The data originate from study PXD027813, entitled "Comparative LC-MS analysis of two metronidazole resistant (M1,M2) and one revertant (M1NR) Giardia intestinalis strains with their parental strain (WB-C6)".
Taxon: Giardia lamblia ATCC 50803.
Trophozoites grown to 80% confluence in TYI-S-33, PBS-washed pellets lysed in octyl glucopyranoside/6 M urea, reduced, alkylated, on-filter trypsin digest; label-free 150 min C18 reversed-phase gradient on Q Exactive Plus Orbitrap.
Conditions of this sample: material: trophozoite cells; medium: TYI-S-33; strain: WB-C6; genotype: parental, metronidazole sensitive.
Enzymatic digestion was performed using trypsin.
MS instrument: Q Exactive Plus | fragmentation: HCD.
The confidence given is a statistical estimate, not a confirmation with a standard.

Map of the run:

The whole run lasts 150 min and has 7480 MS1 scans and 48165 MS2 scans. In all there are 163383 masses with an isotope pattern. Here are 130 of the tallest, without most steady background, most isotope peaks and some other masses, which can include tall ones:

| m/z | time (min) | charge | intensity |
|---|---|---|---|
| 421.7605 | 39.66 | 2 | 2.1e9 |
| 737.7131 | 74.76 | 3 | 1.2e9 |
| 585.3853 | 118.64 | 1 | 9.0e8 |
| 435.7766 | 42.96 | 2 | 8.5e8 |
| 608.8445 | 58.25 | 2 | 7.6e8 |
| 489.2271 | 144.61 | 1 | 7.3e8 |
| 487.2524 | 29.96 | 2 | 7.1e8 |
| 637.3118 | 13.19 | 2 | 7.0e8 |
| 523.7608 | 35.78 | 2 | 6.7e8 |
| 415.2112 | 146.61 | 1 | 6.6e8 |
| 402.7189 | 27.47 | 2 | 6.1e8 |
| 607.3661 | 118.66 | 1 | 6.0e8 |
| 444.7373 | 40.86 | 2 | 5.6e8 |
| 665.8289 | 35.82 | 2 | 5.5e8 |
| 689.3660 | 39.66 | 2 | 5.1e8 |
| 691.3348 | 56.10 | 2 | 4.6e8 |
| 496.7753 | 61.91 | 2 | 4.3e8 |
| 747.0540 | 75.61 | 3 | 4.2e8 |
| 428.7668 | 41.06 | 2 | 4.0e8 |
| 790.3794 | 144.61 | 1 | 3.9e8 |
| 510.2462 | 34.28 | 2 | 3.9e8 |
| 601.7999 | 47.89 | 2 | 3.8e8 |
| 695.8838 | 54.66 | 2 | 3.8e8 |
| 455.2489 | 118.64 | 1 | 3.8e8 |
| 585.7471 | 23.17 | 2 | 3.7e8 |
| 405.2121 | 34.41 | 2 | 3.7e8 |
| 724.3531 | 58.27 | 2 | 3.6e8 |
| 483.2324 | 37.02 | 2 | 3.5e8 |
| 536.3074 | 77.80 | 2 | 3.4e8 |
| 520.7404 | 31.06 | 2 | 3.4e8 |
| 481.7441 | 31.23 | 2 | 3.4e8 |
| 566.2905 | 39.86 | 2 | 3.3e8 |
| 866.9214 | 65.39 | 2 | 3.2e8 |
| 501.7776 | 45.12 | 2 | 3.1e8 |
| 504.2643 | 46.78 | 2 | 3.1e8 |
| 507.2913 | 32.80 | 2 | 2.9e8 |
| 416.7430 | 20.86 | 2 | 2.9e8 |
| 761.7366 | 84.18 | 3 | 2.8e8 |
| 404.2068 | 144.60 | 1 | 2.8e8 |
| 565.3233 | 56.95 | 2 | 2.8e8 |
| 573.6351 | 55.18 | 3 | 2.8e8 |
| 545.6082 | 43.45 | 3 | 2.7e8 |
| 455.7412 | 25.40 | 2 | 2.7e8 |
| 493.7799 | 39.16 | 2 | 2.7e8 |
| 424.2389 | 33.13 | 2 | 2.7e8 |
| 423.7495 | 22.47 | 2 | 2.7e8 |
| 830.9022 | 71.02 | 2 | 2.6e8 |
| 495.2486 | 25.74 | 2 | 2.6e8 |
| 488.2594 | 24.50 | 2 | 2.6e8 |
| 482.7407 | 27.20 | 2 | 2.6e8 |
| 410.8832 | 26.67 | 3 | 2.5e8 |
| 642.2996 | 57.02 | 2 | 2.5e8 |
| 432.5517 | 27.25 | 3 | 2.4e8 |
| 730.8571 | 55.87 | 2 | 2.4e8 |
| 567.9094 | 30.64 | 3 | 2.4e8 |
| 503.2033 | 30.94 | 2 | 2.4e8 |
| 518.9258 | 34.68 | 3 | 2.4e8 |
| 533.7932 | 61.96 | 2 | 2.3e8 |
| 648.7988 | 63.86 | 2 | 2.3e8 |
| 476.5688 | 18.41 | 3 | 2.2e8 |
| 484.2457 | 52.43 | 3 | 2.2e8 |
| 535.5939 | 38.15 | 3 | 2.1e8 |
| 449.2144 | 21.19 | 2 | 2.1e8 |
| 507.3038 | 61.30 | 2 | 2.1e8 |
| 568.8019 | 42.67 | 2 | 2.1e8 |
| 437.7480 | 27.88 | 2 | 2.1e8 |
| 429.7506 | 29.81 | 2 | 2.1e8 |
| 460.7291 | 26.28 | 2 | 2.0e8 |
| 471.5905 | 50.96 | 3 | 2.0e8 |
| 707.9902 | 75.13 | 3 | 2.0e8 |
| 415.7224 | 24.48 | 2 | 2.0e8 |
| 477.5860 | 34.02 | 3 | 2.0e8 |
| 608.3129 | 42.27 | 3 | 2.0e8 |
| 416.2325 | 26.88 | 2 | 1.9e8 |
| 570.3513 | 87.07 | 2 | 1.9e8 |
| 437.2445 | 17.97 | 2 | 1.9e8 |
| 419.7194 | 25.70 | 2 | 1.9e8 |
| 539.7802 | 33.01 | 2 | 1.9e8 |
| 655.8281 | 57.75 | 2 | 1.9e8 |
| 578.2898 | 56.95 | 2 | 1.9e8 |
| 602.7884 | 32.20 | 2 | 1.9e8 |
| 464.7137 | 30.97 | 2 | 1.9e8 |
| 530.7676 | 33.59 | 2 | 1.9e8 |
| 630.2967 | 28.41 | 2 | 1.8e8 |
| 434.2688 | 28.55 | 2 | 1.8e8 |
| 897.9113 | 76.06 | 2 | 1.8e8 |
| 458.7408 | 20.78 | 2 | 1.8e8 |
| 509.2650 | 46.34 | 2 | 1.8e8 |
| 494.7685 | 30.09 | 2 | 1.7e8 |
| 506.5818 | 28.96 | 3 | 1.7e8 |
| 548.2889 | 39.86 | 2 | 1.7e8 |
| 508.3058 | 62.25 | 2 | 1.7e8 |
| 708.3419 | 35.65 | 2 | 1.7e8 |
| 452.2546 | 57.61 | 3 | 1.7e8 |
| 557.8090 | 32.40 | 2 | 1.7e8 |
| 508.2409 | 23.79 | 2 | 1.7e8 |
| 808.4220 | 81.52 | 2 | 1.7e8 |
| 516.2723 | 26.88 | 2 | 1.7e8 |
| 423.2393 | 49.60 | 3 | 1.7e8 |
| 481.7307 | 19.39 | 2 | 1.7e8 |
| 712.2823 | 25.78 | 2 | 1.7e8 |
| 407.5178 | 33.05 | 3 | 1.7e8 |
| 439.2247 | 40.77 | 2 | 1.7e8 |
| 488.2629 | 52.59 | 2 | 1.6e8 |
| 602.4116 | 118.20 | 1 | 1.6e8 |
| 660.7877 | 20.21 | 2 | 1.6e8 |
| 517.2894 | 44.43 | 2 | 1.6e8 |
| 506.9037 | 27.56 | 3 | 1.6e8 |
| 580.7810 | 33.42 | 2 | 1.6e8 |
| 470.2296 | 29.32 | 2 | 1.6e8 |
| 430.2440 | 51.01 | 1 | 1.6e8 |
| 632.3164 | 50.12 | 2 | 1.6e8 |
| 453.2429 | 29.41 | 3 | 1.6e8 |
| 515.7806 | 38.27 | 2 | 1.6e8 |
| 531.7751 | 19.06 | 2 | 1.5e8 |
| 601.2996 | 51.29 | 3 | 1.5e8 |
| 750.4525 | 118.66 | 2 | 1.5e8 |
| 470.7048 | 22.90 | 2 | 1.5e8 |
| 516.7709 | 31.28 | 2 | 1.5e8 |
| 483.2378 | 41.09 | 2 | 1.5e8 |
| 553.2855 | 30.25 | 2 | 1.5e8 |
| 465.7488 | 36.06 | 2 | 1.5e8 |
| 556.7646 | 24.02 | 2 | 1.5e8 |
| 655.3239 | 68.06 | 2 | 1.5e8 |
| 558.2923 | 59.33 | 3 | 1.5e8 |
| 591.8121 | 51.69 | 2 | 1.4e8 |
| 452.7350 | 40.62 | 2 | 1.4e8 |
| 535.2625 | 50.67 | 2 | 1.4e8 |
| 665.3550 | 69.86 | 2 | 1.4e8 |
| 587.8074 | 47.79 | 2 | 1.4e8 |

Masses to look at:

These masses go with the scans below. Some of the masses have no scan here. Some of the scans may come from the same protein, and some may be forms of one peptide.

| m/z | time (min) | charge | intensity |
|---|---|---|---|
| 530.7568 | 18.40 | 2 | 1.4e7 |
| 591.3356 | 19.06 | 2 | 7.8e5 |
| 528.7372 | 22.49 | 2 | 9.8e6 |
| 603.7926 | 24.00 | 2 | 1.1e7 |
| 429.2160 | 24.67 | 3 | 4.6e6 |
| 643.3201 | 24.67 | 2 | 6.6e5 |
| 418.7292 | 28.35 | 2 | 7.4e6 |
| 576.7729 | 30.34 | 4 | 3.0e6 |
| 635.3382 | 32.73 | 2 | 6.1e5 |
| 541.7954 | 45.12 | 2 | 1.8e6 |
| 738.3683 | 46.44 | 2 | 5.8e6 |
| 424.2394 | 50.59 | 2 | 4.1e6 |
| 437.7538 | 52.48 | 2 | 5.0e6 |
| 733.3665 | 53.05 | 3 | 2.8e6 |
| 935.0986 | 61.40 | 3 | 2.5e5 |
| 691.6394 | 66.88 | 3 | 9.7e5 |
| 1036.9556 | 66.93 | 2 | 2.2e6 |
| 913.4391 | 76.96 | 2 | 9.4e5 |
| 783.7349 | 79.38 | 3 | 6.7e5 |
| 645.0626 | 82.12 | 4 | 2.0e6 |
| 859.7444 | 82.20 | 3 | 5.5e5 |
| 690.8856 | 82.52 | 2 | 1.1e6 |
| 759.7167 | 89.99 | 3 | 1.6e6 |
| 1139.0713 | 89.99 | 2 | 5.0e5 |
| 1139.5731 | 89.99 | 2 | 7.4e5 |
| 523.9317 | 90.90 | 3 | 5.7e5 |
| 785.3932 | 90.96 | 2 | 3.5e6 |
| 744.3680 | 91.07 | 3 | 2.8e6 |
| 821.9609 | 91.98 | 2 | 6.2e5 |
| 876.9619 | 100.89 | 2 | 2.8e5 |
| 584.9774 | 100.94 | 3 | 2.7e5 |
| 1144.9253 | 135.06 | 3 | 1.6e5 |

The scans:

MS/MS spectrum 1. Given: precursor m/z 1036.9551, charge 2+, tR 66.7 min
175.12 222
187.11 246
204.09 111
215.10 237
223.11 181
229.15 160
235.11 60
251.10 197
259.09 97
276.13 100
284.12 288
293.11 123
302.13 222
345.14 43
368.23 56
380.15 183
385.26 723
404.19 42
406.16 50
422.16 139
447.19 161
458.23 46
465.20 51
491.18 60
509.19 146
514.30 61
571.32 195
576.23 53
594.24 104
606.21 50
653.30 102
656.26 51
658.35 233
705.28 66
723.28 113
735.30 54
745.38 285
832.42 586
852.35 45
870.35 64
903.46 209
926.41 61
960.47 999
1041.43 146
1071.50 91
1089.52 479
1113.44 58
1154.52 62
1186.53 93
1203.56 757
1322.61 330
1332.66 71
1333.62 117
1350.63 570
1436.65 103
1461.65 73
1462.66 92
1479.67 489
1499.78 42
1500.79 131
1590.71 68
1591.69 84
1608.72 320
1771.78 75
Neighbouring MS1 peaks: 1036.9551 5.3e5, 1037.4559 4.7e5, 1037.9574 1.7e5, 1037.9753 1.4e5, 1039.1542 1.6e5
Peak labels: y1 175.12, a2 187.11, b2 215.10, SY-CO internal 223.11, SY internal 251.10, EE internal 259.09, b3-H2O 284.12, YE internal 293.11, b3 302.13, EGAS internal 345.14, y3-NH3 368.23, SYE internal 380.15, y3 385.26, EEF internal 406.16, YEE internal 422.16, b4-H2O 447.19, b4 465.20, SYEE internal 509.19, y4 514.30, y5 571.32, b5-H2O 576.23, b5 594.24, y6 658.35, b6 723.28, y7 745.38, y8 832.42, b7-H2O 852.35, b7 870.35, y9 903.46, y10 960.47, y11-H2O 1071.50, y11 1089.52, b9 1113.44, y12-NH3 1186.53, y12 1203.56, y13 1350.63, y14-H2O 1461.65, y14-H2O isotope 1462.66, y14 1479.67, y15-H2O 1590.71, y15-NH3 1591.69, y15 1608.72, y16 1771.78
Call: DVSYEEFNEGASSSGEPIR (confident, 99%)

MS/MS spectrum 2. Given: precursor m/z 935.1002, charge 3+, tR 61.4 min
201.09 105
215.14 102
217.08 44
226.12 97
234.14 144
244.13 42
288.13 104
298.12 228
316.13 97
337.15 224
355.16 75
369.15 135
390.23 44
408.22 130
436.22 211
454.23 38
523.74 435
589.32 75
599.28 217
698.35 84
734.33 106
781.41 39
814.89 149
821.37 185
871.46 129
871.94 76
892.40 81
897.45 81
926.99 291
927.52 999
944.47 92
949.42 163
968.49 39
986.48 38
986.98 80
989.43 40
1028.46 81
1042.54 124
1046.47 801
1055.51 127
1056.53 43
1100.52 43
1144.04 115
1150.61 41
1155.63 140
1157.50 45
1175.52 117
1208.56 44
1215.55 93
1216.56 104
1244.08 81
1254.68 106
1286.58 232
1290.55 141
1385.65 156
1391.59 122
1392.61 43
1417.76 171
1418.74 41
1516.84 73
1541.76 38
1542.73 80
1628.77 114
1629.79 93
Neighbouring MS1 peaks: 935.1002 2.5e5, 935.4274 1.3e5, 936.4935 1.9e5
Peak labels: SGV-H2O internal 226.12, y2 234.14, SGV internal 244.13, a2 288.13, b2-H2O 298.12, b2 316.13, b3-H2O 369.15, y4 390.23, y6 589.32, y12-H2O^2+ 599.28, y17^2+ 814.89, y9 897.45, y10 968.49, y20^2+ 986.48, y20^2+ isotope 986.98, y11 1055.51, y22^2+ 1100.52, y23^2+ 1144.04, y24^2+ 1208.56, y12 1215.55, y12 isotope 1216.56, y25^2+ 1244.08, y13 1286.58, y14 1385.65, y16 1541.76, y17 1628.77
Call: EWAESNNTEISGVVAC[Carbamidomethyl]SAGNHAQGVSK isolated at M+1 (confident, 99%)

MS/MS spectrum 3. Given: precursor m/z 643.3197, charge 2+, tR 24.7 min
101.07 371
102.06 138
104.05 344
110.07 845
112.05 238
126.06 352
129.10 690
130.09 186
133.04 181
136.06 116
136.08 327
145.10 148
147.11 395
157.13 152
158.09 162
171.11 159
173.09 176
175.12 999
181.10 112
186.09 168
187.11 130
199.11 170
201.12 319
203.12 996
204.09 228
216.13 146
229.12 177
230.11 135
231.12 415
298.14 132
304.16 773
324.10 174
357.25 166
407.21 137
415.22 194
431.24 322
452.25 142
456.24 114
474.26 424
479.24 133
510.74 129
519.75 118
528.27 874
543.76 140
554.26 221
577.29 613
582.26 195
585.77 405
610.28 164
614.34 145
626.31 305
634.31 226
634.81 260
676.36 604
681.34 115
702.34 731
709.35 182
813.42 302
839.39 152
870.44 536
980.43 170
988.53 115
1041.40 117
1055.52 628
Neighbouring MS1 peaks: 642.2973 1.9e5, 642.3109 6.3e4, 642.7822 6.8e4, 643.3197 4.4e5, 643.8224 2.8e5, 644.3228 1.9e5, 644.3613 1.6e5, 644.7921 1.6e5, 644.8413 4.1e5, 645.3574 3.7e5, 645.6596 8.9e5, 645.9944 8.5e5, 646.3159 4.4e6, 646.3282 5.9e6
Peak labels: Imm-Q 101.07, Imm-M 104.05, Imm-H 110.07, y1-NH3 158.09, y1 175.12, GQ internal 186.09, VS internal 187.11, SI internal 201.12, a2 203.12, ID internal 229.12, b2 231.12, y7^2+ 407.21, y10-NH3^2+ 519.75, y10^2+ 528.27, y5 577.29, b6 610.28, prec-H2O^2+ 634.31, prec-NH3^2+ 634.81, y6 676.36, b7 709.35, y7 813.42, y8 870.44, y10 1055.52
Call: MVGQGHVSSIDR (confident, 99%)

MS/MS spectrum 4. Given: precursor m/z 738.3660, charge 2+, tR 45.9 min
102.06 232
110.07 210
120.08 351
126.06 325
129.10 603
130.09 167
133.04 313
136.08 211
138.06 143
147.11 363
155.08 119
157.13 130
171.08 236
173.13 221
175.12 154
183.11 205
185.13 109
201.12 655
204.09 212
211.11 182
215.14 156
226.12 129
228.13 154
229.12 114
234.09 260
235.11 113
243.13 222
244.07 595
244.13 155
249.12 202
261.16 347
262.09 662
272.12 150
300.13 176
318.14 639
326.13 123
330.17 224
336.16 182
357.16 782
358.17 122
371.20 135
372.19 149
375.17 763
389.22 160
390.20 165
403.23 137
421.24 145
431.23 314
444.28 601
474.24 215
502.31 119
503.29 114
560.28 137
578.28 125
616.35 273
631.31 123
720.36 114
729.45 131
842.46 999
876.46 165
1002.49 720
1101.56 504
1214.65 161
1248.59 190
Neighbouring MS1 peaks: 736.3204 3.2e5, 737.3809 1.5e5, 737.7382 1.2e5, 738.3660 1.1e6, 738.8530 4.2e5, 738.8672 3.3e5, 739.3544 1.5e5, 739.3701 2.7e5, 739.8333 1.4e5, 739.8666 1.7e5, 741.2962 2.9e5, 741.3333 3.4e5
Peak labels: Imm-E 102.06, y1-H2O 129.10, y1-NH3 130.09, a1 133.04, y1 147.11, TV-CO internal 173.13, TV-H2O internal 183.11, TV internal 201.12, TI internal 215.14, a2 234.09, b2-H2O 244.07, b2 262.09, b3-H2O 357.16, b3 375.17, y4 444.28, b4 474.24, y8 842.46, y9 1002.49, y10 1101.56, y11 1214.65
Call: C[Carbamidomethyl]TIVC[Carbamidomethyl]PETAPTVK (confident, 99%)

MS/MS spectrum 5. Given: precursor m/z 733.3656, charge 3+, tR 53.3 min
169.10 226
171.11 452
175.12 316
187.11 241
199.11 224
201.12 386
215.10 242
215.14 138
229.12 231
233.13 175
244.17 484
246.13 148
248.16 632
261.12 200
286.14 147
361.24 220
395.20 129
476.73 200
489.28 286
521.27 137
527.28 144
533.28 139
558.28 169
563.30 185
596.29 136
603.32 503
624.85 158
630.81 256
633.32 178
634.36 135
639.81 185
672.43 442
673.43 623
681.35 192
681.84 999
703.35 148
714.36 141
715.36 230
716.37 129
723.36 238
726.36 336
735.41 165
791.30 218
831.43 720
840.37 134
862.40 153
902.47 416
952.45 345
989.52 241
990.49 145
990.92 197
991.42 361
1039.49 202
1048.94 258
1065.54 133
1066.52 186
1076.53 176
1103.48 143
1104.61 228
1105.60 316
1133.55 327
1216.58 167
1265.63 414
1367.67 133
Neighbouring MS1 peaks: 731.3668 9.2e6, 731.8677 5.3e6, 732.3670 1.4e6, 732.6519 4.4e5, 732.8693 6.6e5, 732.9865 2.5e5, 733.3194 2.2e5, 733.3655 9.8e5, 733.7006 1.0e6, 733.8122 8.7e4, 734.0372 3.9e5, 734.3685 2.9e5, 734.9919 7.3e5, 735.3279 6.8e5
Peak labels: y1 175.12, a2 233.13, b2 261.12, b9^2+ 476.73, y4 489.28, b10^2+ 533.28, y11-H2O^2+ 558.28, b12-H2O^2+ 596.29, y5 603.32, b13-H2O^2+ 639.81, y6-H2O 714.36, b7 726.36, y7 831.43, y8 902.47, b9 952.45, y9 989.52, b10 1065.54, y10 1076.53, y11 1133.55, b14 1367.67
Call: YPVSAHAPELGSSAVENSQVR (confident, 99%)

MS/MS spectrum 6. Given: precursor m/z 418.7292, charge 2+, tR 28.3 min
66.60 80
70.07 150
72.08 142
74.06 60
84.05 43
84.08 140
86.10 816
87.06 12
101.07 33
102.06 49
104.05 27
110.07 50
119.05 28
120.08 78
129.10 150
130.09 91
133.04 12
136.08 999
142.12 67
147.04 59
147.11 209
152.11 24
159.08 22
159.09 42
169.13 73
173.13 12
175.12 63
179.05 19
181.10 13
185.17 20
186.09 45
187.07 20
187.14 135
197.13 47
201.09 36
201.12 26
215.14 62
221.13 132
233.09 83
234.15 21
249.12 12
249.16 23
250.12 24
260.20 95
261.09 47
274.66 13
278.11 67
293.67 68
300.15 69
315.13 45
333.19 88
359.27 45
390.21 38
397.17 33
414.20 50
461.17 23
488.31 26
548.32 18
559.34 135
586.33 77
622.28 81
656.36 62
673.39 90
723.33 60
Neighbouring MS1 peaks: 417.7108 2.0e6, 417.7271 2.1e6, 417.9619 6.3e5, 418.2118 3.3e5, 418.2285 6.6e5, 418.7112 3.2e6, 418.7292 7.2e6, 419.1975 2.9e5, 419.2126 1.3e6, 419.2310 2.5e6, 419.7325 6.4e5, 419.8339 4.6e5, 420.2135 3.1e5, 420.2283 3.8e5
Peak labels: Imm-V 72.08, Imm-E-H2O 84.05, Imm-K-NH3 84.08, Imm-L/I 86.10, Imm-N 87.06, Imm-E 102.06, y1-H2O 129.10, y1-NH3 130.09, Imm-Y 136.08, y1 147.11, NA internal 186.09, AE internal 201.09, a2 250.12, y2 260.20, b2-NH3 261.09, b2 278.11, AEV internal 300.15, NAE internal 315.13, y3 359.27, NAEV internal 414.20, b4-NH3 461.17, y4 488.31, y5 559.34, y6-NH3 656.36, y6 673.39
Call: YNAEVIK (confident, 99%)

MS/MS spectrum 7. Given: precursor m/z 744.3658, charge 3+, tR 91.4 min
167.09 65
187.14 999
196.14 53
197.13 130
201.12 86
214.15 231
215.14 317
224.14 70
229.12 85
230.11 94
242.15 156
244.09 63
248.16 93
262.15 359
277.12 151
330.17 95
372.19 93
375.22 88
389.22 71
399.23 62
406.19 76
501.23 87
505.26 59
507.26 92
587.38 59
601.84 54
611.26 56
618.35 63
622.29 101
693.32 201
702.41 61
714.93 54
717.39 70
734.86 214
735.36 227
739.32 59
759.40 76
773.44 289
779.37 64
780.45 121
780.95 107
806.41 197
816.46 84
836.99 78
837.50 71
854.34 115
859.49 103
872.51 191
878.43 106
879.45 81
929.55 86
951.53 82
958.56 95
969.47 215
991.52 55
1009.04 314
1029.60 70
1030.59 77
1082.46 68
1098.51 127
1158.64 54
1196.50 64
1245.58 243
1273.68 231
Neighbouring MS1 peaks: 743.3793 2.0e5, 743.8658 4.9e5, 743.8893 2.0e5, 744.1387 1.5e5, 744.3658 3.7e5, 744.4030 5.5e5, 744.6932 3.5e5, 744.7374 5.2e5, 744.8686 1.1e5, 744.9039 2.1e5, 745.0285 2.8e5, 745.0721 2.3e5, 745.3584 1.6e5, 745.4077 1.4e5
Peak labels: y3 375.22, y5 587.38, b5 611.26, y6 702.41, b7 739.32, y7 773.44, b8 854.34, y8 872.51, b18-H2O^2+ 969.47, b10 1082.46, b11 1196.50
Call: AC[Carbamidomethyl]HELGADLDNYVADIVVEK (probable, 90%)

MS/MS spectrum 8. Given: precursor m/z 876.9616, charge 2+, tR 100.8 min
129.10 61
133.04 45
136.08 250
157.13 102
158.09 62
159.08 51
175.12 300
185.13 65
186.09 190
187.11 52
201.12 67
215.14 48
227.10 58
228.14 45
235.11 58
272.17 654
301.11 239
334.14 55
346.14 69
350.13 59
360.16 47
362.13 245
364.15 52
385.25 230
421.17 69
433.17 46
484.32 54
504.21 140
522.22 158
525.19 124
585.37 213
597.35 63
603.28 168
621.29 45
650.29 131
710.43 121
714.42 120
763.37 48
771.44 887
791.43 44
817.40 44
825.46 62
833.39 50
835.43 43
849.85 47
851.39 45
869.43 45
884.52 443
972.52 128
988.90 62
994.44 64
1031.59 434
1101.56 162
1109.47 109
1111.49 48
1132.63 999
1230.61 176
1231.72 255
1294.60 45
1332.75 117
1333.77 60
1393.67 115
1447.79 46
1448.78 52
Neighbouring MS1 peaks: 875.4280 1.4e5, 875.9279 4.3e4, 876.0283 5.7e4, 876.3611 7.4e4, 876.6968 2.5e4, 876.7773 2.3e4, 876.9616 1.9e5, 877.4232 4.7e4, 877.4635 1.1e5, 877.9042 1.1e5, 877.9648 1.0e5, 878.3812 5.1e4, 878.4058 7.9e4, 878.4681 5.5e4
Peak labels: y1-NH3 158.09, b2 159.08, y1 175.12, TV internal 201.12, SF internal 235.11, y2 272.17, FDT-H2O internal 346.14, SFD internal 350.13, FDT internal 364.15, y3 385.25, b4 421.17, y4 484.32, b5-H2O 504.21, b5 522.22, y5 585.37, b6-H2O 603.28, b6 621.29, y6 714.42, y7 771.44, b8-H2O 851.39, y8 884.52, y9 1031.59, y10 1132.63, y11 1231.72, y12 1332.75, y13 1447.79, y13 isotope 1448.78
Call: ASFDTVTFLGETVIPR (confident, 99%)

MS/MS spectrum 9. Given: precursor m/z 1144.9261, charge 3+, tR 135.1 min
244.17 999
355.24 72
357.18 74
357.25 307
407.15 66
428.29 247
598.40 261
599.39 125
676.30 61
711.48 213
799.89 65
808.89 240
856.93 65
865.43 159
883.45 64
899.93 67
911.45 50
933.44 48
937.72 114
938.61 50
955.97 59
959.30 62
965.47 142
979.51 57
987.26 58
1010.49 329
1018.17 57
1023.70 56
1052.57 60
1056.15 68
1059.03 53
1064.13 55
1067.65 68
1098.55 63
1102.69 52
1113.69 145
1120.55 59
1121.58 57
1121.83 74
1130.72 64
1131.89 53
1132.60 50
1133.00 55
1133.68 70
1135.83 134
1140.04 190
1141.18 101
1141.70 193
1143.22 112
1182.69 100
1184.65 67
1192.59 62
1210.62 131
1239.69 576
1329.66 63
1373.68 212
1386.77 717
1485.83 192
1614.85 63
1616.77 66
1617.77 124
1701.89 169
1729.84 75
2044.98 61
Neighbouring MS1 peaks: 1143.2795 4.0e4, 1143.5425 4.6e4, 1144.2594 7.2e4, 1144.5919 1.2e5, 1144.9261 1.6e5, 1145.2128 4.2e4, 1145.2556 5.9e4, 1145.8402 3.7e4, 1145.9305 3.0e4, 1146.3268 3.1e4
Peak labels: y2 244.17, LGLA internal 355.24, NEL internal 357.18, y3 357.25, YNE internal 407.15, y4 428.29, y6 598.40, y7 711.48, b15-H2O^2+ 799.89, b15^2+ 808.89, b16-NH3^2+ 856.93, b16^2+ 865.43, b17-H2O^2+ 899.93, b9 911.45, y9 938.61, b10 1010.49, y10 1067.65, y11 1182.69, b12-H2O 1192.59, b12 1210.62, y12 1239.69, b13 1373.68, y13 1386.77, y14 1485.83, y15 1614.85, b15 1616.77, b15 isotope 1617.77, y16 1701.89, b16 1729.84, b19 2044.98
Call: ASGPGYQHLVSLYNELSEVFGDENILGLAIPK isolated at M+2 (confident, 99%)

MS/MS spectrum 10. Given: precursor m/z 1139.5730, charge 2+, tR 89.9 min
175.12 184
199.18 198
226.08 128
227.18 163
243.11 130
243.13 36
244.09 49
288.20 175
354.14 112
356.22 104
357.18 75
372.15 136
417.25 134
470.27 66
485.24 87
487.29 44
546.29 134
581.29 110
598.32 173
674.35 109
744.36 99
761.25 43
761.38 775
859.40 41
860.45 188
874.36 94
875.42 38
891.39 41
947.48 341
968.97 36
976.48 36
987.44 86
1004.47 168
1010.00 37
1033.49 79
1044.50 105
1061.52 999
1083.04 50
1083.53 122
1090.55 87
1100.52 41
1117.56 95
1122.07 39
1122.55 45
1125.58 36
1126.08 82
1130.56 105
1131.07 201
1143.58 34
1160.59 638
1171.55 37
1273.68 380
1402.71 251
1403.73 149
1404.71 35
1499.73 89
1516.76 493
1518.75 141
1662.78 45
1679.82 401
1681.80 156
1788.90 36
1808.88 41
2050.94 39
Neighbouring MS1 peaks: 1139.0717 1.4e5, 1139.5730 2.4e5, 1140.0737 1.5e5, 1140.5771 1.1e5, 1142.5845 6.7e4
Peak labels: y1 175.12, a2 199.18, EN-H2O internal 226.08, b2 227.18, NQ internal 243.11, IE internal 243.13, EN internal 244.09, y2 288.20, ENQ-H2O internal 354.14, b3 356.22, IEN internal 357.18, ENQ internal 372.15, y3 417.25, b4 470.27, IENQ internal 485.24, y4 546.29, b5-NH3 581.29, b5 598.32, y5 674.35, b6-NH3 744.36, b6 761.38, y7 860.45, b7 875.42, y8 947.48, a8 976.48, b8-NH3 987.44, b8 1004.47, y9-NH3 1044.50, y9 1061.52, b9-NH3 1100.52, b9 1117.56, prec-NH3^2+ 1130.56, prec-NH3^2+ isotope 1131.07, y10-NH3 1143.58, y10 1160.59, y11 1273.68, y12 1402.71, b13-NH3 1499.73, b13 1516.76, y14-NH3 1662.78, y14 1679.82, y17 2050.94
Call: LIENQYNELVNSVSQEELR isolated at M+1 (confident, 99%)

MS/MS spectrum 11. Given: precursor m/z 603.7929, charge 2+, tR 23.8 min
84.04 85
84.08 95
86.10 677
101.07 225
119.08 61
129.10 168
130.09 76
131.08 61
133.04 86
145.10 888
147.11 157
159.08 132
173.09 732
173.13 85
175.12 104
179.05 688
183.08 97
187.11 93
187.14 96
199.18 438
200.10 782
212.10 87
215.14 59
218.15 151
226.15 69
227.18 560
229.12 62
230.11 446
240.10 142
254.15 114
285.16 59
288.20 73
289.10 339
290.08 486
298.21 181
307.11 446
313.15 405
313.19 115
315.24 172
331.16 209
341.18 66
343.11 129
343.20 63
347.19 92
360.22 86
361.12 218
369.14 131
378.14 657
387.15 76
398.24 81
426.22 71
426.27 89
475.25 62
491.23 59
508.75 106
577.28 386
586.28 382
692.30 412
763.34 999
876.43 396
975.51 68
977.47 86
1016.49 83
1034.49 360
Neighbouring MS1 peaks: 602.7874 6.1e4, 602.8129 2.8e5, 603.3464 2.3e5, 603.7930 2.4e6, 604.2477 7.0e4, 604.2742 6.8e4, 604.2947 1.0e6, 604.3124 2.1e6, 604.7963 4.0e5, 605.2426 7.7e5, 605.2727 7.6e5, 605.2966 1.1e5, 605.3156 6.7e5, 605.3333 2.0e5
Peak labels: Imm-K-NH3 84.08, Imm-L/I 86.10, y1-H2O 129.10, y1-NH3 130.09, GT-CO internal 131.08, Imm-C(cam) 133.04, a2 145.10, y1 147.11, GT internal 159.08, b2 173.09, TI-CO internal 187.14, b3-H2O 212.10, TI internal 215.14, b3 230.11, b4-H2O 313.15, b4 331.16, y3-NH3 343.20, y3 360.22, y10-H2O^2+ 508.75, y5 577.28, y6 692.30, y7 763.34, y8 876.43, y9 977.47, y10-H2O 1016.49, y10 1034.49
Call: TAGTIADGC[Carbamidomethyl]NVK (confident, 99%)

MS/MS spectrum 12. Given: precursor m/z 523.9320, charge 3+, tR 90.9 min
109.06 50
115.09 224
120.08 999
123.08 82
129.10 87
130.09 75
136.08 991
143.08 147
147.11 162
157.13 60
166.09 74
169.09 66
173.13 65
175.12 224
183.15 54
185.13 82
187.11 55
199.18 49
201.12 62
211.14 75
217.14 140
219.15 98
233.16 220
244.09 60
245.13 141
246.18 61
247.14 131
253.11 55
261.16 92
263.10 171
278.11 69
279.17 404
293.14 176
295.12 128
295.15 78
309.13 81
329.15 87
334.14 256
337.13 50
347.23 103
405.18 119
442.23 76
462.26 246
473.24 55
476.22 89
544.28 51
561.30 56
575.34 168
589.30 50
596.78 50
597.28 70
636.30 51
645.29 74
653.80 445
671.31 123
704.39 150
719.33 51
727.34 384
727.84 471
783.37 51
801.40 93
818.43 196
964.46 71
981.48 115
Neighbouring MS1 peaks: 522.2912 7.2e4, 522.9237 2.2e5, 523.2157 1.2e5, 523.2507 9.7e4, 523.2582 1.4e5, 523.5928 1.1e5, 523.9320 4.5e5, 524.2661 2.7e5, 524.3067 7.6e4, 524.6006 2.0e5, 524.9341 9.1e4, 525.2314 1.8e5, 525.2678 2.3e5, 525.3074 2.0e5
Peak labels: a2 115.09, Imm-F 120.08, y1-H2O 129.10, y1-NH3 130.09, Imm-Y 136.08, b2 143.08, y1 147.11, AL-CO internal 157.13, TV-CO internal 173.13, AL internal 185.13, TV internal 201.12, NE internal 244.09, y2 246.18, FD internal 263.10, YN internal 278.11, y5-H2O^2+ 279.17, AFD internal 334.14, y3 347.23, b4 405.18, y4 462.26, b5 476.22, a6 561.30, y5 575.34, b6 589.30, y6 704.39, y7-NH3 801.40, y7 818.43, y8-NH3 964.46, y8 981.48
Call: AAFDALYNEIDTVK (confident, 99%)

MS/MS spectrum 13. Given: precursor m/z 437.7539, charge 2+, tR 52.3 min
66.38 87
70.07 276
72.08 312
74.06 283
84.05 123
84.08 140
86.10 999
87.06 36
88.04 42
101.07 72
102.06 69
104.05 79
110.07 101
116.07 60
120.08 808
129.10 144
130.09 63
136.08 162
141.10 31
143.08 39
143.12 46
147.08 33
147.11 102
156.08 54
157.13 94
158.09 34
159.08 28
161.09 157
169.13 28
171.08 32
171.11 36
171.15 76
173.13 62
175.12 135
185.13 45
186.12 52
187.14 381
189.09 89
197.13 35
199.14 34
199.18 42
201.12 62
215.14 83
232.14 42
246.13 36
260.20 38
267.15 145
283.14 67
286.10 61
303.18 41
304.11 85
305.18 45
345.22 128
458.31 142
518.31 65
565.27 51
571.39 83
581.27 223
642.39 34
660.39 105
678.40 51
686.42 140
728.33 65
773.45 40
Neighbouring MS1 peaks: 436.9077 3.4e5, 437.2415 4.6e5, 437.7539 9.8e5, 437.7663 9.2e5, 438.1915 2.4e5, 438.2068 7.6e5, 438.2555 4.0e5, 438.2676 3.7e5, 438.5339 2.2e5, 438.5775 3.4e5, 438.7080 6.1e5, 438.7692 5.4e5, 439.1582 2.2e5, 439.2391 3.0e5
Peak labels: a1 74.06, Imm-L/I 86.10, Imm-D 88.04, y1-NH3 158.09, a2 161.09, b2-H2O 171.08, y1 175.12, b2 189.09, b3-H2O 286.10, b3 304.11, y3 345.22, y4 458.31, y5 571.39, y6 686.42, y7 773.45
Call: TSDLLGIR (confident, 99%)

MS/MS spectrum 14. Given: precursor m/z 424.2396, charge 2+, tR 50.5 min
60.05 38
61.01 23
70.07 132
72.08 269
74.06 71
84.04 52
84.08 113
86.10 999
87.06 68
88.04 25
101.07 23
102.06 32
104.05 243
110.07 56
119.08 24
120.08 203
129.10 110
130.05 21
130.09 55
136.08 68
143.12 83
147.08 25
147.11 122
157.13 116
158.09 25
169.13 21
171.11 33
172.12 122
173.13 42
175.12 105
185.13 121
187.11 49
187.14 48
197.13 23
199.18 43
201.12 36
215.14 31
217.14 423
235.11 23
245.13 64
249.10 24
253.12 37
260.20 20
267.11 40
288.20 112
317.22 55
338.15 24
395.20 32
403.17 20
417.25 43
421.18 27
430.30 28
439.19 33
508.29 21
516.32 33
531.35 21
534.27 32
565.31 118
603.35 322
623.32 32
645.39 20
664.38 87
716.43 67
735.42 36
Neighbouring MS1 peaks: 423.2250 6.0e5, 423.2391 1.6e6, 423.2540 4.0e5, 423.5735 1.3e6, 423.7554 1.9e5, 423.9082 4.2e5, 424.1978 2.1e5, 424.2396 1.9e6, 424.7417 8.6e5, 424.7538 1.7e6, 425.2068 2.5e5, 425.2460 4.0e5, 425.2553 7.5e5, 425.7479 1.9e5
Peak labels: Imm-S 60.05, Imm-V 72.08, Imm-E-H2O 84.04, Imm-L/I 86.10, Imm-E 102.06, Imm-M 104.05, y1-NH3 158.09, LS-CO internal 173.13, y1 175.12, SV internal 187.11, LS internal 201.12, a2 217.14, b2 245.13, y2 288.20, y3 417.25, y4 516.32, y5 603.35, y6 716.43
Call: MLSVEIR (confident, 99%)
Likely also present: EHATLANTLGIK (3+, m/z 423.24): y1 147.11, y2 260.20, b2 267.11, y3 317.22, b3 338.15, y4 430.30, b4 439.19, y5 531.35, b6 623.32, y6 645.39

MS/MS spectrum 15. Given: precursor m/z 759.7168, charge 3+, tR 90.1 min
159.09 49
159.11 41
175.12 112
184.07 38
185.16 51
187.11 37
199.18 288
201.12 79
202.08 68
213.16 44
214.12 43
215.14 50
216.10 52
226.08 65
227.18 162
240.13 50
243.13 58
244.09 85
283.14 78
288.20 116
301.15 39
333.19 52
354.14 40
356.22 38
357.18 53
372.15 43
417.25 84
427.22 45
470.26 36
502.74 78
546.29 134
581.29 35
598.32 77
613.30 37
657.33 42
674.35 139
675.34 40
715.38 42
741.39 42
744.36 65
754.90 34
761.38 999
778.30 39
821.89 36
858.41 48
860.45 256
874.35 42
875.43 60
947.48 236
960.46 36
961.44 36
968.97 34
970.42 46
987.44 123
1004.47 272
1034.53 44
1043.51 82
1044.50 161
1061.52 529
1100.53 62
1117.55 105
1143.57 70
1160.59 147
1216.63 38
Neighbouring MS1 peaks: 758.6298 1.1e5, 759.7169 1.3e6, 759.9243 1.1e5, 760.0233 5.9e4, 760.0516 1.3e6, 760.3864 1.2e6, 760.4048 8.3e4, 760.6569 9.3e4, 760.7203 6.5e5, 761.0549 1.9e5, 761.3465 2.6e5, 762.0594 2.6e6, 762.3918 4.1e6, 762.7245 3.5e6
Peak labels: SV-CO internal 159.11, y1 175.12, NS-H2O internal 184.07, LV-CO internal 185.16, SV internal 187.11, a2 199.18, NS internal 202.08, LV internal 213.16, VN internal 214.12, IE-CO internal 215.14, SQ internal 216.10, EN-H2O internal 226.08, b2 227.18, IE internal 243.13, EN internal 244.09, VNS-H2O internal 283.14, y2 288.20, VNS internal 301.15, ENQ-H2O internal 354.14, b3 356.22, IEN internal 357.18, ENQ internal 372.15, y3 417.25, b4 470.26, y4 546.29, b5-NH3 581.29, b5 598.32, y5-NH3 657.33, y5 674.35, b6-NH3 744.36, b6 761.38, b7-NH3 858.41, y7 860.45, b7 875.43, y8 947.48, b8-NH3 987.44, b8 1004.47, y9-H2O 1043.51, y9-NH3 1044.50, y9 1061.52, b9-NH3 1100.53, b9 1117.55, y10-NH3 1143.57, y10 1160.59, b10 1216.63
Call: LIENQYNELVNSVSQEELR (confident, 99%)

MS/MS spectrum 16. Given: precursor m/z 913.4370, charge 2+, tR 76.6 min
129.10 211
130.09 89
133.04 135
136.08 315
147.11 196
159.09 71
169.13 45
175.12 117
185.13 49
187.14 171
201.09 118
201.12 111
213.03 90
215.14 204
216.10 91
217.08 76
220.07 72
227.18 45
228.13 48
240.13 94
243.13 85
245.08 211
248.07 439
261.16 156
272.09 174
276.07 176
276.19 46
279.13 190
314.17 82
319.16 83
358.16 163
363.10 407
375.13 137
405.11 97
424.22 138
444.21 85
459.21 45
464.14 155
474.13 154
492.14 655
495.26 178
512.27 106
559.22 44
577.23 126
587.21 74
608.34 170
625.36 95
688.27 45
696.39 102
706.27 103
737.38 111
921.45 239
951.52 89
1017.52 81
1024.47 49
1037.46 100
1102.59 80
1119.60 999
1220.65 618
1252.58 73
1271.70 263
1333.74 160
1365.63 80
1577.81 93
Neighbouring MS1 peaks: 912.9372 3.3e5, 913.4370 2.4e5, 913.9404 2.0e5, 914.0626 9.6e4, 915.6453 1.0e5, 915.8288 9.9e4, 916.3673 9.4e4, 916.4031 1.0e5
Peak labels: y1-H2O 129.10, y1-NH3 130.09, Imm-C(cam) 133.04, Imm-Y 136.08, y1 147.11, LA internal 185.13, IT-CO internal 187.14, IT internal 215.14, DE-CO internal 217.08, a2 220.07, EI internal 243.13, DE internal 245.08, b2 248.07, y2 261.16, C[Carbamidomethyl]D internal 276.07, ELA internal 314.17, DEI internal 358.16, b3 363.10, C[Carbamidomethyl]DE internal 405.11, y3 424.22, DEIT internal 459.21, a4 464.14, b4-H2O 474.13, b4 492.14, y4 495.26, PATIE internal 512.27, b5-H2O 587.21, y5 608.34, PATIEL internal 625.36, b6-H2O 688.27, b6 706.27, y6 737.38, y8 951.52, y10-NH3 1102.59, y10 1119.60, y11 1220.65, y12 1333.74, y14 1577.81
Call: SC[Carbamidomethyl]DEITPATIELAYNK isolated at M+1 (confident, 99%)

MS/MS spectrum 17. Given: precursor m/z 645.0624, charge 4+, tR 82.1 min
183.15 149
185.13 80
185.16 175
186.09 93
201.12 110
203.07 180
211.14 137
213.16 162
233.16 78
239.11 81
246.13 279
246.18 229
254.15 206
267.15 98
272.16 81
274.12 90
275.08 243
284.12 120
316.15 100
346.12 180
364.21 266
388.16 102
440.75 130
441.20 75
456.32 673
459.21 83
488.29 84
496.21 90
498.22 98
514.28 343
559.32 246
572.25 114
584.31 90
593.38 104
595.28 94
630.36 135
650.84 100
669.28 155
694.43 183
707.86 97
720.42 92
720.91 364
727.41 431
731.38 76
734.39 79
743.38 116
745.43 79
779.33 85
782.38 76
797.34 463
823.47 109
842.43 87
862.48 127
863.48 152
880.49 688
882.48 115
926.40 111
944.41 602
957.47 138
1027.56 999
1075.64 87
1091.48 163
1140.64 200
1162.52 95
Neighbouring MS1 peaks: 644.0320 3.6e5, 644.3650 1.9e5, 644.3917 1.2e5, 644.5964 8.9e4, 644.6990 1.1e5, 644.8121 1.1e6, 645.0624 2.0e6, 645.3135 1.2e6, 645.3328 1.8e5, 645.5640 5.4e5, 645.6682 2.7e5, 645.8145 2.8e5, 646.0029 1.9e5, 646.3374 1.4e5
Peak labels: PI-CO internal 183.15, IV-CO internal 185.16, AN internal 186.09, VT internal 201.12, b2 203.07, PI internal 211.14, IV internal 213.16, TH internal 239.11, C[Carbamidomethyl]I-CO internal 246.13, y2 246.18, C[Carbamidomethyl]I internal 274.12, NC[Carbamidomethyl] internal 275.08, b3-H2O 284.12, ANC[Carbamidomethyl] internal 346.12, NC[Carbamidomethyl]I internal 388.16, y8^2+ 440.75, y4 456.32, THEQ internal 496.21, y9^2+ 514.28, y5 593.38, y11^2+ 650.84, b6 669.28, y6 694.43, y12^2+ 707.86, y13^2+ 743.38, b7-H2O 779.33, b7 797.34, y7 823.47, y8-H2O 862.48, y8-H2O isotope 863.48, y8 880.49, b8-H2O 926.40, b8 944.41, y9 1027.56, b9 1091.48, y10 1140.64, b10 1162.52
Call: DSVTHEQFFANC[Carbamidomethyl]IFGETHPIVK isolated at M+1 (confident, 99%)

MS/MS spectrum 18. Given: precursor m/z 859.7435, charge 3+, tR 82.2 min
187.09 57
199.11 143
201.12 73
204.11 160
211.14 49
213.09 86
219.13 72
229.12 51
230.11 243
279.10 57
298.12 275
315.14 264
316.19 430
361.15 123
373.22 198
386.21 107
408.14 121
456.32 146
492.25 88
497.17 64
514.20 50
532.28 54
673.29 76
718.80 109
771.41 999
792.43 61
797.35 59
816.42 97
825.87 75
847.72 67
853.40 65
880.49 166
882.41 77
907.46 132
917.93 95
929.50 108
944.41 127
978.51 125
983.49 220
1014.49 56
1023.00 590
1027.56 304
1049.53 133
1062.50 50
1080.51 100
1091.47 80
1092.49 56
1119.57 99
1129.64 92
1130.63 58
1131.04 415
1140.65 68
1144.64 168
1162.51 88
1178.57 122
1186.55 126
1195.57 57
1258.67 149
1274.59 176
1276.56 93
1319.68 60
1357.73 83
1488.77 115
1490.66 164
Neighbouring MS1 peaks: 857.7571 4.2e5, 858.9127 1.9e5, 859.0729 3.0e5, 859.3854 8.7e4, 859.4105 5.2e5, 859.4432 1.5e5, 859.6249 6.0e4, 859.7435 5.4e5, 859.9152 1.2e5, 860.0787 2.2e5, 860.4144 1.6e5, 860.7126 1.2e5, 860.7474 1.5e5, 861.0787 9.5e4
Peak labels: y4 456.32, b12^2+ 718.80, b7 797.35, prec-H2O^3+ 853.40, y8 880.49, b8 944.41, y9 1027.56, b9 1091.47, y10 1140.65, b10 1162.51, y20-H2O^2+ 1178.57, b11 1276.56
Call: DSVTHEQFFANC[Carbamidomethyl]IFGETHPIVK isolated at M+1 (probable, 90%)

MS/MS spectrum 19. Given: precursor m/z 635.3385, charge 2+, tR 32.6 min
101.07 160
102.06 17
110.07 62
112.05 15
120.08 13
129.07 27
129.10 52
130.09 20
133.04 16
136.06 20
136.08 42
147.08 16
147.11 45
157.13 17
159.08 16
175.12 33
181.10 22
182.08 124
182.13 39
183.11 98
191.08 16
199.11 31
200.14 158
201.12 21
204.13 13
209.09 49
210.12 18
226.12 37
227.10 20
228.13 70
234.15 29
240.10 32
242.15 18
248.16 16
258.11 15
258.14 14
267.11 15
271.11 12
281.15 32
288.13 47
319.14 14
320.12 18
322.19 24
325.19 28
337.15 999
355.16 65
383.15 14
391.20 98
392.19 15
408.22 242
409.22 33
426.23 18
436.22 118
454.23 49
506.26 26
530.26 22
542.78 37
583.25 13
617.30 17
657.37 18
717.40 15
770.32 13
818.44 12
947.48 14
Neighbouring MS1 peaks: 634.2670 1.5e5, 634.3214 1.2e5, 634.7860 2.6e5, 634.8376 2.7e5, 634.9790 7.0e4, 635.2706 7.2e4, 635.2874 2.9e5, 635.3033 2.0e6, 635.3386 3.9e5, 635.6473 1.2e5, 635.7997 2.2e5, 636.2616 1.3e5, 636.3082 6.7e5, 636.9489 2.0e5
Peak labels: Imm-E 102.06, Imm-H 110.07, y1-H2O 129.10, y1-NH3 130.09, Imm-C(cam) 133.04, y1 147.11, a2 157.13, y2 234.15, b3 322.19, y9^2+ 542.78, y6 717.40, y7 818.44, y8 947.48
Call: AIHETPC[Carbamidomethyl]IISK isolated at M+1 (probable, 85%)

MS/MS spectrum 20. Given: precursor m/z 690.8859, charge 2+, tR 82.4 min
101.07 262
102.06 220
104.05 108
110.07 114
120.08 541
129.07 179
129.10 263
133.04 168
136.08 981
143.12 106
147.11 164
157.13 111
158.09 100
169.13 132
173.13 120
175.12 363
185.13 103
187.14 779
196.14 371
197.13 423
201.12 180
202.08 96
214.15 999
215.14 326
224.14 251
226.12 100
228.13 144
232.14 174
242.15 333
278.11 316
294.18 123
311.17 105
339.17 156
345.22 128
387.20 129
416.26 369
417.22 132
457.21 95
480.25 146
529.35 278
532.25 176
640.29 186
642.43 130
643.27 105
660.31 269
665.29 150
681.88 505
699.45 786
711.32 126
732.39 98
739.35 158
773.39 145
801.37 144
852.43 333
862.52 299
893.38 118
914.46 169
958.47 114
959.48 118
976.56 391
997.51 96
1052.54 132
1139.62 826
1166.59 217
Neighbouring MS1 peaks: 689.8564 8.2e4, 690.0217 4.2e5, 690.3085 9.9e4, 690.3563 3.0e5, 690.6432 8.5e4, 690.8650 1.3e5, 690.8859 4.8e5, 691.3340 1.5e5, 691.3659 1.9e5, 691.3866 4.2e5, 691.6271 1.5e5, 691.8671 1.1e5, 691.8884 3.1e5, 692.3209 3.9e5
Peak labels: a1 101.07, Imm-Y 136.08, IA-CO internal 157.13, y1-NH3 158.09, y1 175.12, IA internal 185.13, a2 214.15, b2-H2O 224.14, y2 232.14, b2 242.15, YN internal 278.11, y3 345.22, b3-H2O 387.20, y4 416.26, y5 529.35, y6 642.43, b5-NH3 665.29, prec-H2O^2+ 681.88, y7 699.45, b6 739.35, b7 852.43, y8 862.52, y9 976.56, y10 1139.62
Call: QIYNYGLIALGR (confident, 99%)

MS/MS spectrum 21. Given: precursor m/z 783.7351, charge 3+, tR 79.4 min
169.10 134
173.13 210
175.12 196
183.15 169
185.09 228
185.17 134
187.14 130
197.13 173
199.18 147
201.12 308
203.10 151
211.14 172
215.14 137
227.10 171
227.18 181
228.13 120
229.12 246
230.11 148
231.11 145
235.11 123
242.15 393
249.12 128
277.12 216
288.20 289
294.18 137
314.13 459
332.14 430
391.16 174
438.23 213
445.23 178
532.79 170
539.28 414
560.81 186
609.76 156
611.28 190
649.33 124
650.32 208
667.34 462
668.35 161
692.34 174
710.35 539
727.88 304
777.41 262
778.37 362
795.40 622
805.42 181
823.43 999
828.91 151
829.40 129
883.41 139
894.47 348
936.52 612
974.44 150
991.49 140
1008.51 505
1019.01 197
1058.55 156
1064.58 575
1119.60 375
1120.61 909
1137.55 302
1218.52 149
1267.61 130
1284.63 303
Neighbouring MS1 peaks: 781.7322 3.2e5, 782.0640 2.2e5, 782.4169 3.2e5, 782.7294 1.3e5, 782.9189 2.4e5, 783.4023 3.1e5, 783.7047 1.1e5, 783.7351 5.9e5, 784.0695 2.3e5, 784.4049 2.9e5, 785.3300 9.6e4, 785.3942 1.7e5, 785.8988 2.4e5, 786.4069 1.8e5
Peak labels: TV-CO internal 173.13, IL-CO internal 199.18, TV internal 201.12, IL internal 227.18, VQ internal 228.13, QT internal 230.11, SF internal 235.11, LQ internal 242.15, FE-CO internal 249.12, FE internal 277.12, y2 294.18, FEN internal 391.16, y4 438.23, b10^2+ 532.79, y5 539.28, b6 611.28, y6-H2O 649.33, y6-NH3 650.32, y6 667.34, b7-H2O 692.34, b7 710.35, b14^2+ 777.41, y7-NH3 778.37, y7 795.40, b8-H2O 805.42, b8 823.43, y8 894.47, b9 936.52, y9-NH3 991.49, y9 1008.51, b19-H2O^2+ 1019.01, b10 1064.58, y10 1137.55, y11-NH3 1267.61, y11 1284.63
Call: TGVDHTVILQFENVQQTGSFK isolated at M+1 (confident, 99%)

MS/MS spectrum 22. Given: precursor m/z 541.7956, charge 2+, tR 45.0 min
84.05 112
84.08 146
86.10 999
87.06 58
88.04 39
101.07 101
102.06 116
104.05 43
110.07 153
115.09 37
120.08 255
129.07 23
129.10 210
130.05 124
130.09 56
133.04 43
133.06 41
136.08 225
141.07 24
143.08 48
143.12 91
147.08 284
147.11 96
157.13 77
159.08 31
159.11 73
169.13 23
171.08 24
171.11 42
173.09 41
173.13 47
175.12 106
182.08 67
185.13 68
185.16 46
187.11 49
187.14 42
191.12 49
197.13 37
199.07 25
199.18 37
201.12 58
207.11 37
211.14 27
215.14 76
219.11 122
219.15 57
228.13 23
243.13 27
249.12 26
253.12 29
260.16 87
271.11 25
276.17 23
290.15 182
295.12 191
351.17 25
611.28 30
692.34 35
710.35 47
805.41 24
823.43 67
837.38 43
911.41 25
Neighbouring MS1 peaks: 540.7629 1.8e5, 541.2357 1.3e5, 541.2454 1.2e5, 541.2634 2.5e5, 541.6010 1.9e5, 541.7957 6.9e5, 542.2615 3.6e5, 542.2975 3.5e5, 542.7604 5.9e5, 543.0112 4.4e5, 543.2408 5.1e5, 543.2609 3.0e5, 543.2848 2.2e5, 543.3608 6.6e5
Peak labels: Imm-Q-NH3 84.05, Imm-L/I 86.10, Imm-D 88.04, Imm-Q 101.07, Imm-H 110.07, y1-H2O 129.07, y1-NH3 130.05, b2-H2O 141.07, y1 147.08, b2 159.08, y2-NH3 243.13, y2 260.16, b6 611.28, b7-H2O 692.34, b7 710.35, b8 823.43
Call: TGVDHTVILQ (confident, 99%)

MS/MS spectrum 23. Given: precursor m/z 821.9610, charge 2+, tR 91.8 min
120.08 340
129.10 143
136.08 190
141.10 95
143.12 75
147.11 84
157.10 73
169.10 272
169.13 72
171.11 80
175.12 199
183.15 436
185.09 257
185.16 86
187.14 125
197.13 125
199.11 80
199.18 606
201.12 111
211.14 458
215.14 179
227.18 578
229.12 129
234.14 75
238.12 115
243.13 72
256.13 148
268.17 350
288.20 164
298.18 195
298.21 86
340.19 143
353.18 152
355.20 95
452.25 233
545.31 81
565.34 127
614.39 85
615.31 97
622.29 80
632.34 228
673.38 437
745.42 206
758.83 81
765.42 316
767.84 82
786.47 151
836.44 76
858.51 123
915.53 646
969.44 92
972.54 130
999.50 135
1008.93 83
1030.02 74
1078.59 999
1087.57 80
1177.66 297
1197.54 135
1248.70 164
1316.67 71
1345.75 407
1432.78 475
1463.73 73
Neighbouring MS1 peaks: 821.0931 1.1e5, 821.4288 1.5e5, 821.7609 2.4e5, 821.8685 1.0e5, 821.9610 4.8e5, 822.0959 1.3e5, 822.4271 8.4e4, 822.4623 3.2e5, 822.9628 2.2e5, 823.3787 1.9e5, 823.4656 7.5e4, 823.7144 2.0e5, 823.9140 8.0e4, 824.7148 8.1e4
Peak labels: Imm-Y 136.08, PA-CO internal 141.10, AV-CO internal 143.12, PS-CO internal 157.10, PA internal 169.10, AV internal 171.11, y1 175.12, a2 183.15, PS internal 185.09, LL-CO internal 199.18, LS internal 201.12, b2 211.14, EI-CO internal 215.14, LL internal 227.18, SPA-H2O internal 238.12, EI internal 243.13, SPA internal 256.13, PAV internal 268.17, y2 288.20, b3 298.18, PSPA internal 353.18, SPAV internal 355.20, PSPAV internal 452.25, y4 545.31, b6 565.34, y5-NH3 615.31, y5 632.34, y12^2+ 673.38, y6 745.42, y14^2+ 765.42, y7 858.51, y8 915.53, y9 1078.59, y10 1177.66, y11 1248.70, y12 1345.75, y13 1432.78
Call: IPSPAVYGLLSQEIR (confident, 99%)

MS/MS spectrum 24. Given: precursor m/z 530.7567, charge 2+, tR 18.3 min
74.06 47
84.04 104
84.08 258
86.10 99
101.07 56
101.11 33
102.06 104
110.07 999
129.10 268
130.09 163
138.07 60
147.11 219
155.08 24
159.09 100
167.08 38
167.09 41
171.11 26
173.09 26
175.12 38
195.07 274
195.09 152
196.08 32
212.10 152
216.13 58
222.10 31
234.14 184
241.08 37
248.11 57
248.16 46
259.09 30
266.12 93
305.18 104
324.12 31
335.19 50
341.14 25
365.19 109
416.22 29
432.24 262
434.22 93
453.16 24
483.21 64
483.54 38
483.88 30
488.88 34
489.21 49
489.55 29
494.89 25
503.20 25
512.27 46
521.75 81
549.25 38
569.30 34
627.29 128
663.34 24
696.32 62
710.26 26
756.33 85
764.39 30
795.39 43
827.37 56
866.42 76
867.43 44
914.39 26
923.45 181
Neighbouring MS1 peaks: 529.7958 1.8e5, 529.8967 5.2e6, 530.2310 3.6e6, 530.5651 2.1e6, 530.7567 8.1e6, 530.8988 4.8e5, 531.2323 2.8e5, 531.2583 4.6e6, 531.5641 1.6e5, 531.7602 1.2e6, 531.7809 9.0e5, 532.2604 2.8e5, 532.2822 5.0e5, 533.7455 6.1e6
Peak labels: Imm-E-H2O 84.04, Imm-K-NH3 84.08, Imm-K 101.11, Imm-E 102.06, Imm-H 110.07, y1-H2O 129.10, y1-NH3 130.09, y1 147.11, a2 167.09, AV internal 171.11, b2 195.09, y2-H2O 216.13, y2 234.14, b3-H2O 248.11, b3 266.12, y3 305.18, b4 365.19, y4-H2O 416.22, y4 434.22, prec-H2O^2+ 521.75, y5 549.25, b6 627.29, y6 696.32, b7 756.33, y7 795.39, b8 827.37, y8 866.42, b9 914.39, y9 923.45
Call: HGAVFDEASK (confident, 99%)

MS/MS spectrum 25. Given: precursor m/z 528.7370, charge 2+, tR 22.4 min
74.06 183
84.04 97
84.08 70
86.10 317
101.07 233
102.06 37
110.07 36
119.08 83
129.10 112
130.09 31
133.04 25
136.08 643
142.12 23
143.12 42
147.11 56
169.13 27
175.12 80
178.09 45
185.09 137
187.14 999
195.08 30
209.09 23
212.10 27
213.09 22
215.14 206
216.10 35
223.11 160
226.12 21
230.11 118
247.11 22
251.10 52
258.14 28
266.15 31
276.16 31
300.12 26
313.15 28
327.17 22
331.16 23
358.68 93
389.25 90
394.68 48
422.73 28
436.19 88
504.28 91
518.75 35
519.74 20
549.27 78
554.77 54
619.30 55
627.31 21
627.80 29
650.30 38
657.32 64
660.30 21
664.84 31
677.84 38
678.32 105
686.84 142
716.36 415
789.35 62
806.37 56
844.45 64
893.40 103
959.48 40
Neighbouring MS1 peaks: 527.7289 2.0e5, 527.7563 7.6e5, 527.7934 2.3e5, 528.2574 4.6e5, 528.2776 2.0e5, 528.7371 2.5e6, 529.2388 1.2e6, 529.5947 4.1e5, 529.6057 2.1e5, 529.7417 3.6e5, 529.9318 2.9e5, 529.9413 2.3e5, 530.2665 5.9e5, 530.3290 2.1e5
Peak labels: Imm-E-H2O 84.04, Imm-K-NH3 84.08, Imm-L/I 86.10, Imm-Q 101.07, Imm-E 102.06, y1-H2O 129.10, y1-NH3 130.09, Imm-C(cam) 133.04, Imm-Y 136.08, y1 147.11, a2 223.11, b2 251.10, y2-H2O 258.14, y2 276.16, y6-H2O^2+ 394.68, y3 436.19, y4 549.27, y5-H2O 660.30, y5 678.32, y6-NH3 789.35, y6 806.37, y7 893.40
Call: YSQELC[Carbamidomethyl]EK (confident, 99%)

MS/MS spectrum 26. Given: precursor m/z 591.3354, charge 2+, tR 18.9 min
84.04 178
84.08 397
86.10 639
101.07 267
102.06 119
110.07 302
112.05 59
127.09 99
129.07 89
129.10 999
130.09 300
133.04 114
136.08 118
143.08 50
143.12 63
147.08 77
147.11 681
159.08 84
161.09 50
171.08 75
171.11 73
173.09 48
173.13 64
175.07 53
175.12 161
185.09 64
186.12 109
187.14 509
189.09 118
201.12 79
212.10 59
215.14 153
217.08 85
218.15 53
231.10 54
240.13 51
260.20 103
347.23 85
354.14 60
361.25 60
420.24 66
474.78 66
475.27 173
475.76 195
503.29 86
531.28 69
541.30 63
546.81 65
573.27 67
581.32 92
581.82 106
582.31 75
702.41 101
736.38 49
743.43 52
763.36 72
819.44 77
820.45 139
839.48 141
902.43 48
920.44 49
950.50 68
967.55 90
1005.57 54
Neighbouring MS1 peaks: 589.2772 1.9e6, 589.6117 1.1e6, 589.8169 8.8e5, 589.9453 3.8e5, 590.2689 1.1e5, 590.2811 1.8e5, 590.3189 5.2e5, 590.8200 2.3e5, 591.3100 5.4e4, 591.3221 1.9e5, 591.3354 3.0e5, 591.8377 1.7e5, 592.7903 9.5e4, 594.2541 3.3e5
Peak labels: Imm-Q-NH3 84.04, Imm-K-NH3 84.08, Imm-L/I 86.10, Imm-Q 101.07, Imm-H 110.07, y1-H2O 129.10, y1-NH3 130.09, y1 147.11, SI-CO internal 173.13, a2 187.14, SI internal 201.12, b2 215.14, y2 260.20, y3 347.23, y7^2+ 420.24, y8-H2O^2+ 475.27, y8-NH3^2+ 475.76, y6 702.41, b6 736.38, y7 839.48, y8-NH3 950.50
Call: TIQHQQVSIK (confident, 99%)

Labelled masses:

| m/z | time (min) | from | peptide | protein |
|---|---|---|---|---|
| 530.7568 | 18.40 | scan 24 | HGAVFDEASK | Threonine dehydratase (A8BFR5) |
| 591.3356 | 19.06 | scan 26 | TIQHQQVSIK | Threonine dehydratase (A8BFR5) |
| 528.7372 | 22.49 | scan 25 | YSQELC[Carbamidomethyl]EK | Threonine dehydratase (A8BFR5) |
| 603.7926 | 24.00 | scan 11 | TAGTIADGC[Carbamidomethyl]NVK | Threonine dehydratase (A8BFR5) |
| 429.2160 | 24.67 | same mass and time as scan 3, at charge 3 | MVGQGHVSSIDR | Threonine dehydratase (A8BFR5) |
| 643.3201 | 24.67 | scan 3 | MVGQGHVSSIDR | Threonine dehydratase (A8BFR5) |
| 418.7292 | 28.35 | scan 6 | YNAEVIK | Threonine dehydratase (A8BFR5) |
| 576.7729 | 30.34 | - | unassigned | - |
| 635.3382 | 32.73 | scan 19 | AIHETPC[Carbamidomethyl]IISK isolated at M+1 | Threonine dehydratase (A8BFR5) |
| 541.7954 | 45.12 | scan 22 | TGVDHTVILQ | Threonine dehydratase (A8BFR5) |
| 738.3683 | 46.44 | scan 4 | C[Carbamidomethyl]TIVC[Carbamidomethyl]PETAPTVK | Threonine dehydratase (A8BFR5) |
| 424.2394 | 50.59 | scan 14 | MLSVEIR | Threonine dehydratase (A8BFR5) |
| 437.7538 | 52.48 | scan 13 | TSDLLGIR | Threonine dehydratase (A8BFR5) |
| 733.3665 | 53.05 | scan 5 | YPVSAHAPELGSSAVENSQVR | Threonine dehydratase (A8BFR5) |
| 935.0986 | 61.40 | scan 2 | EWAESNNTEISGVVAC[Carbamidomethyl]SAGNHAQGVSK isolated at M+1 | Threonine dehydratase (A8BFR5) |
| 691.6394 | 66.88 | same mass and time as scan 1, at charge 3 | DVSYEEFNEGASSSGEPIR | Threonine dehydratase (A8BFR5) |
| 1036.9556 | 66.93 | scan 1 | DVSYEEFNEGASSSGEPIR | Threonine dehydratase (A8BFR5) |
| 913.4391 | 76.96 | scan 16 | SC[Carbamidomethyl]DEITPATIELAYNK isolated at M+1 | Threonine dehydratase (A8BFR5) |
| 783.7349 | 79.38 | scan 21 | TGVDHTVILQFENVQQTGSFK isolated at M+1 | Threonine dehydratase (A8BFR5) |
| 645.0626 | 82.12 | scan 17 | DSVTHEQFFANC[Carbamidomethyl]IFGETHPIVK isolated at M+1 | Threonine dehydratase (A8BFR5) |
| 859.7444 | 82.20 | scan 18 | DSVTHEQFFANC[Carbamidomethyl]IFGETHPIVK isolated at M+1 | Threonine dehydratase (A8BFR5) |
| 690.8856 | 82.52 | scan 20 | QIYNYGLIALGR | Threonine dehydratase (A8BFR5) |
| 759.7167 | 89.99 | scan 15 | LIENQYNELVNSVSQEELR | Threonine dehydratase (A8BFR5) |
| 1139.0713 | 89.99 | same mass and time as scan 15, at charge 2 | LIENQYNELVNSVSQEELR | Threonine dehydratase (A8BFR5) |
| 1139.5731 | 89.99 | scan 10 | LIENQYNELVNSVSQEELR isolated at M+1 | Threonine dehydratase (A8BFR5) |
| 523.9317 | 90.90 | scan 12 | AAFDALYNEIDTVK | Threonine dehydratase (A8BFR5) |
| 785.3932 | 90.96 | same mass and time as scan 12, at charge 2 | AAFDALYNEIDTVK | Threonine dehydratase (A8BFR5) |
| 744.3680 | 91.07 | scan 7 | AC[Carbamidomethyl]HELGADLDNYVADIVVEK | Threonine dehydratase (A8BFR5) |
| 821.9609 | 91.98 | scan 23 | IPSPAVYGLLSQEIR | Threonine dehydratase (A8BFR5) |
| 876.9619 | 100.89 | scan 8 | ASFDTVTFLGETVIPR | Threonine dehydratase (A8BFR5) |
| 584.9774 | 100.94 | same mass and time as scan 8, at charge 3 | ASFDTVTFLGETVIPR | Threonine dehydratase (A8BFR5) |
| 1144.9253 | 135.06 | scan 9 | ASGPGYQHLVSLYNELSEVFGDENILGLAIPK isolated at M+2 | Threonine dehydratase (A8BFR5) |

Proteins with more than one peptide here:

- Scans 1, 2, 3, 4, 5, 6, 7, 8, 9, 10, 11, 12, 13, 14, 15, 16, 17, 18, 19, 20, 21, 22, 23, 24, 25 and 26: 24 peptides of Threonine dehydratase (GL50803_0012108, A8BFR5). These scans cover residues 114-133, 219-254, 259-277, 404-445, 455-473, 481-496, 502-512, 522-542, 555-602, 609-633, 662-673, 726-737, 817-835 and 882-933 of its 937 residues.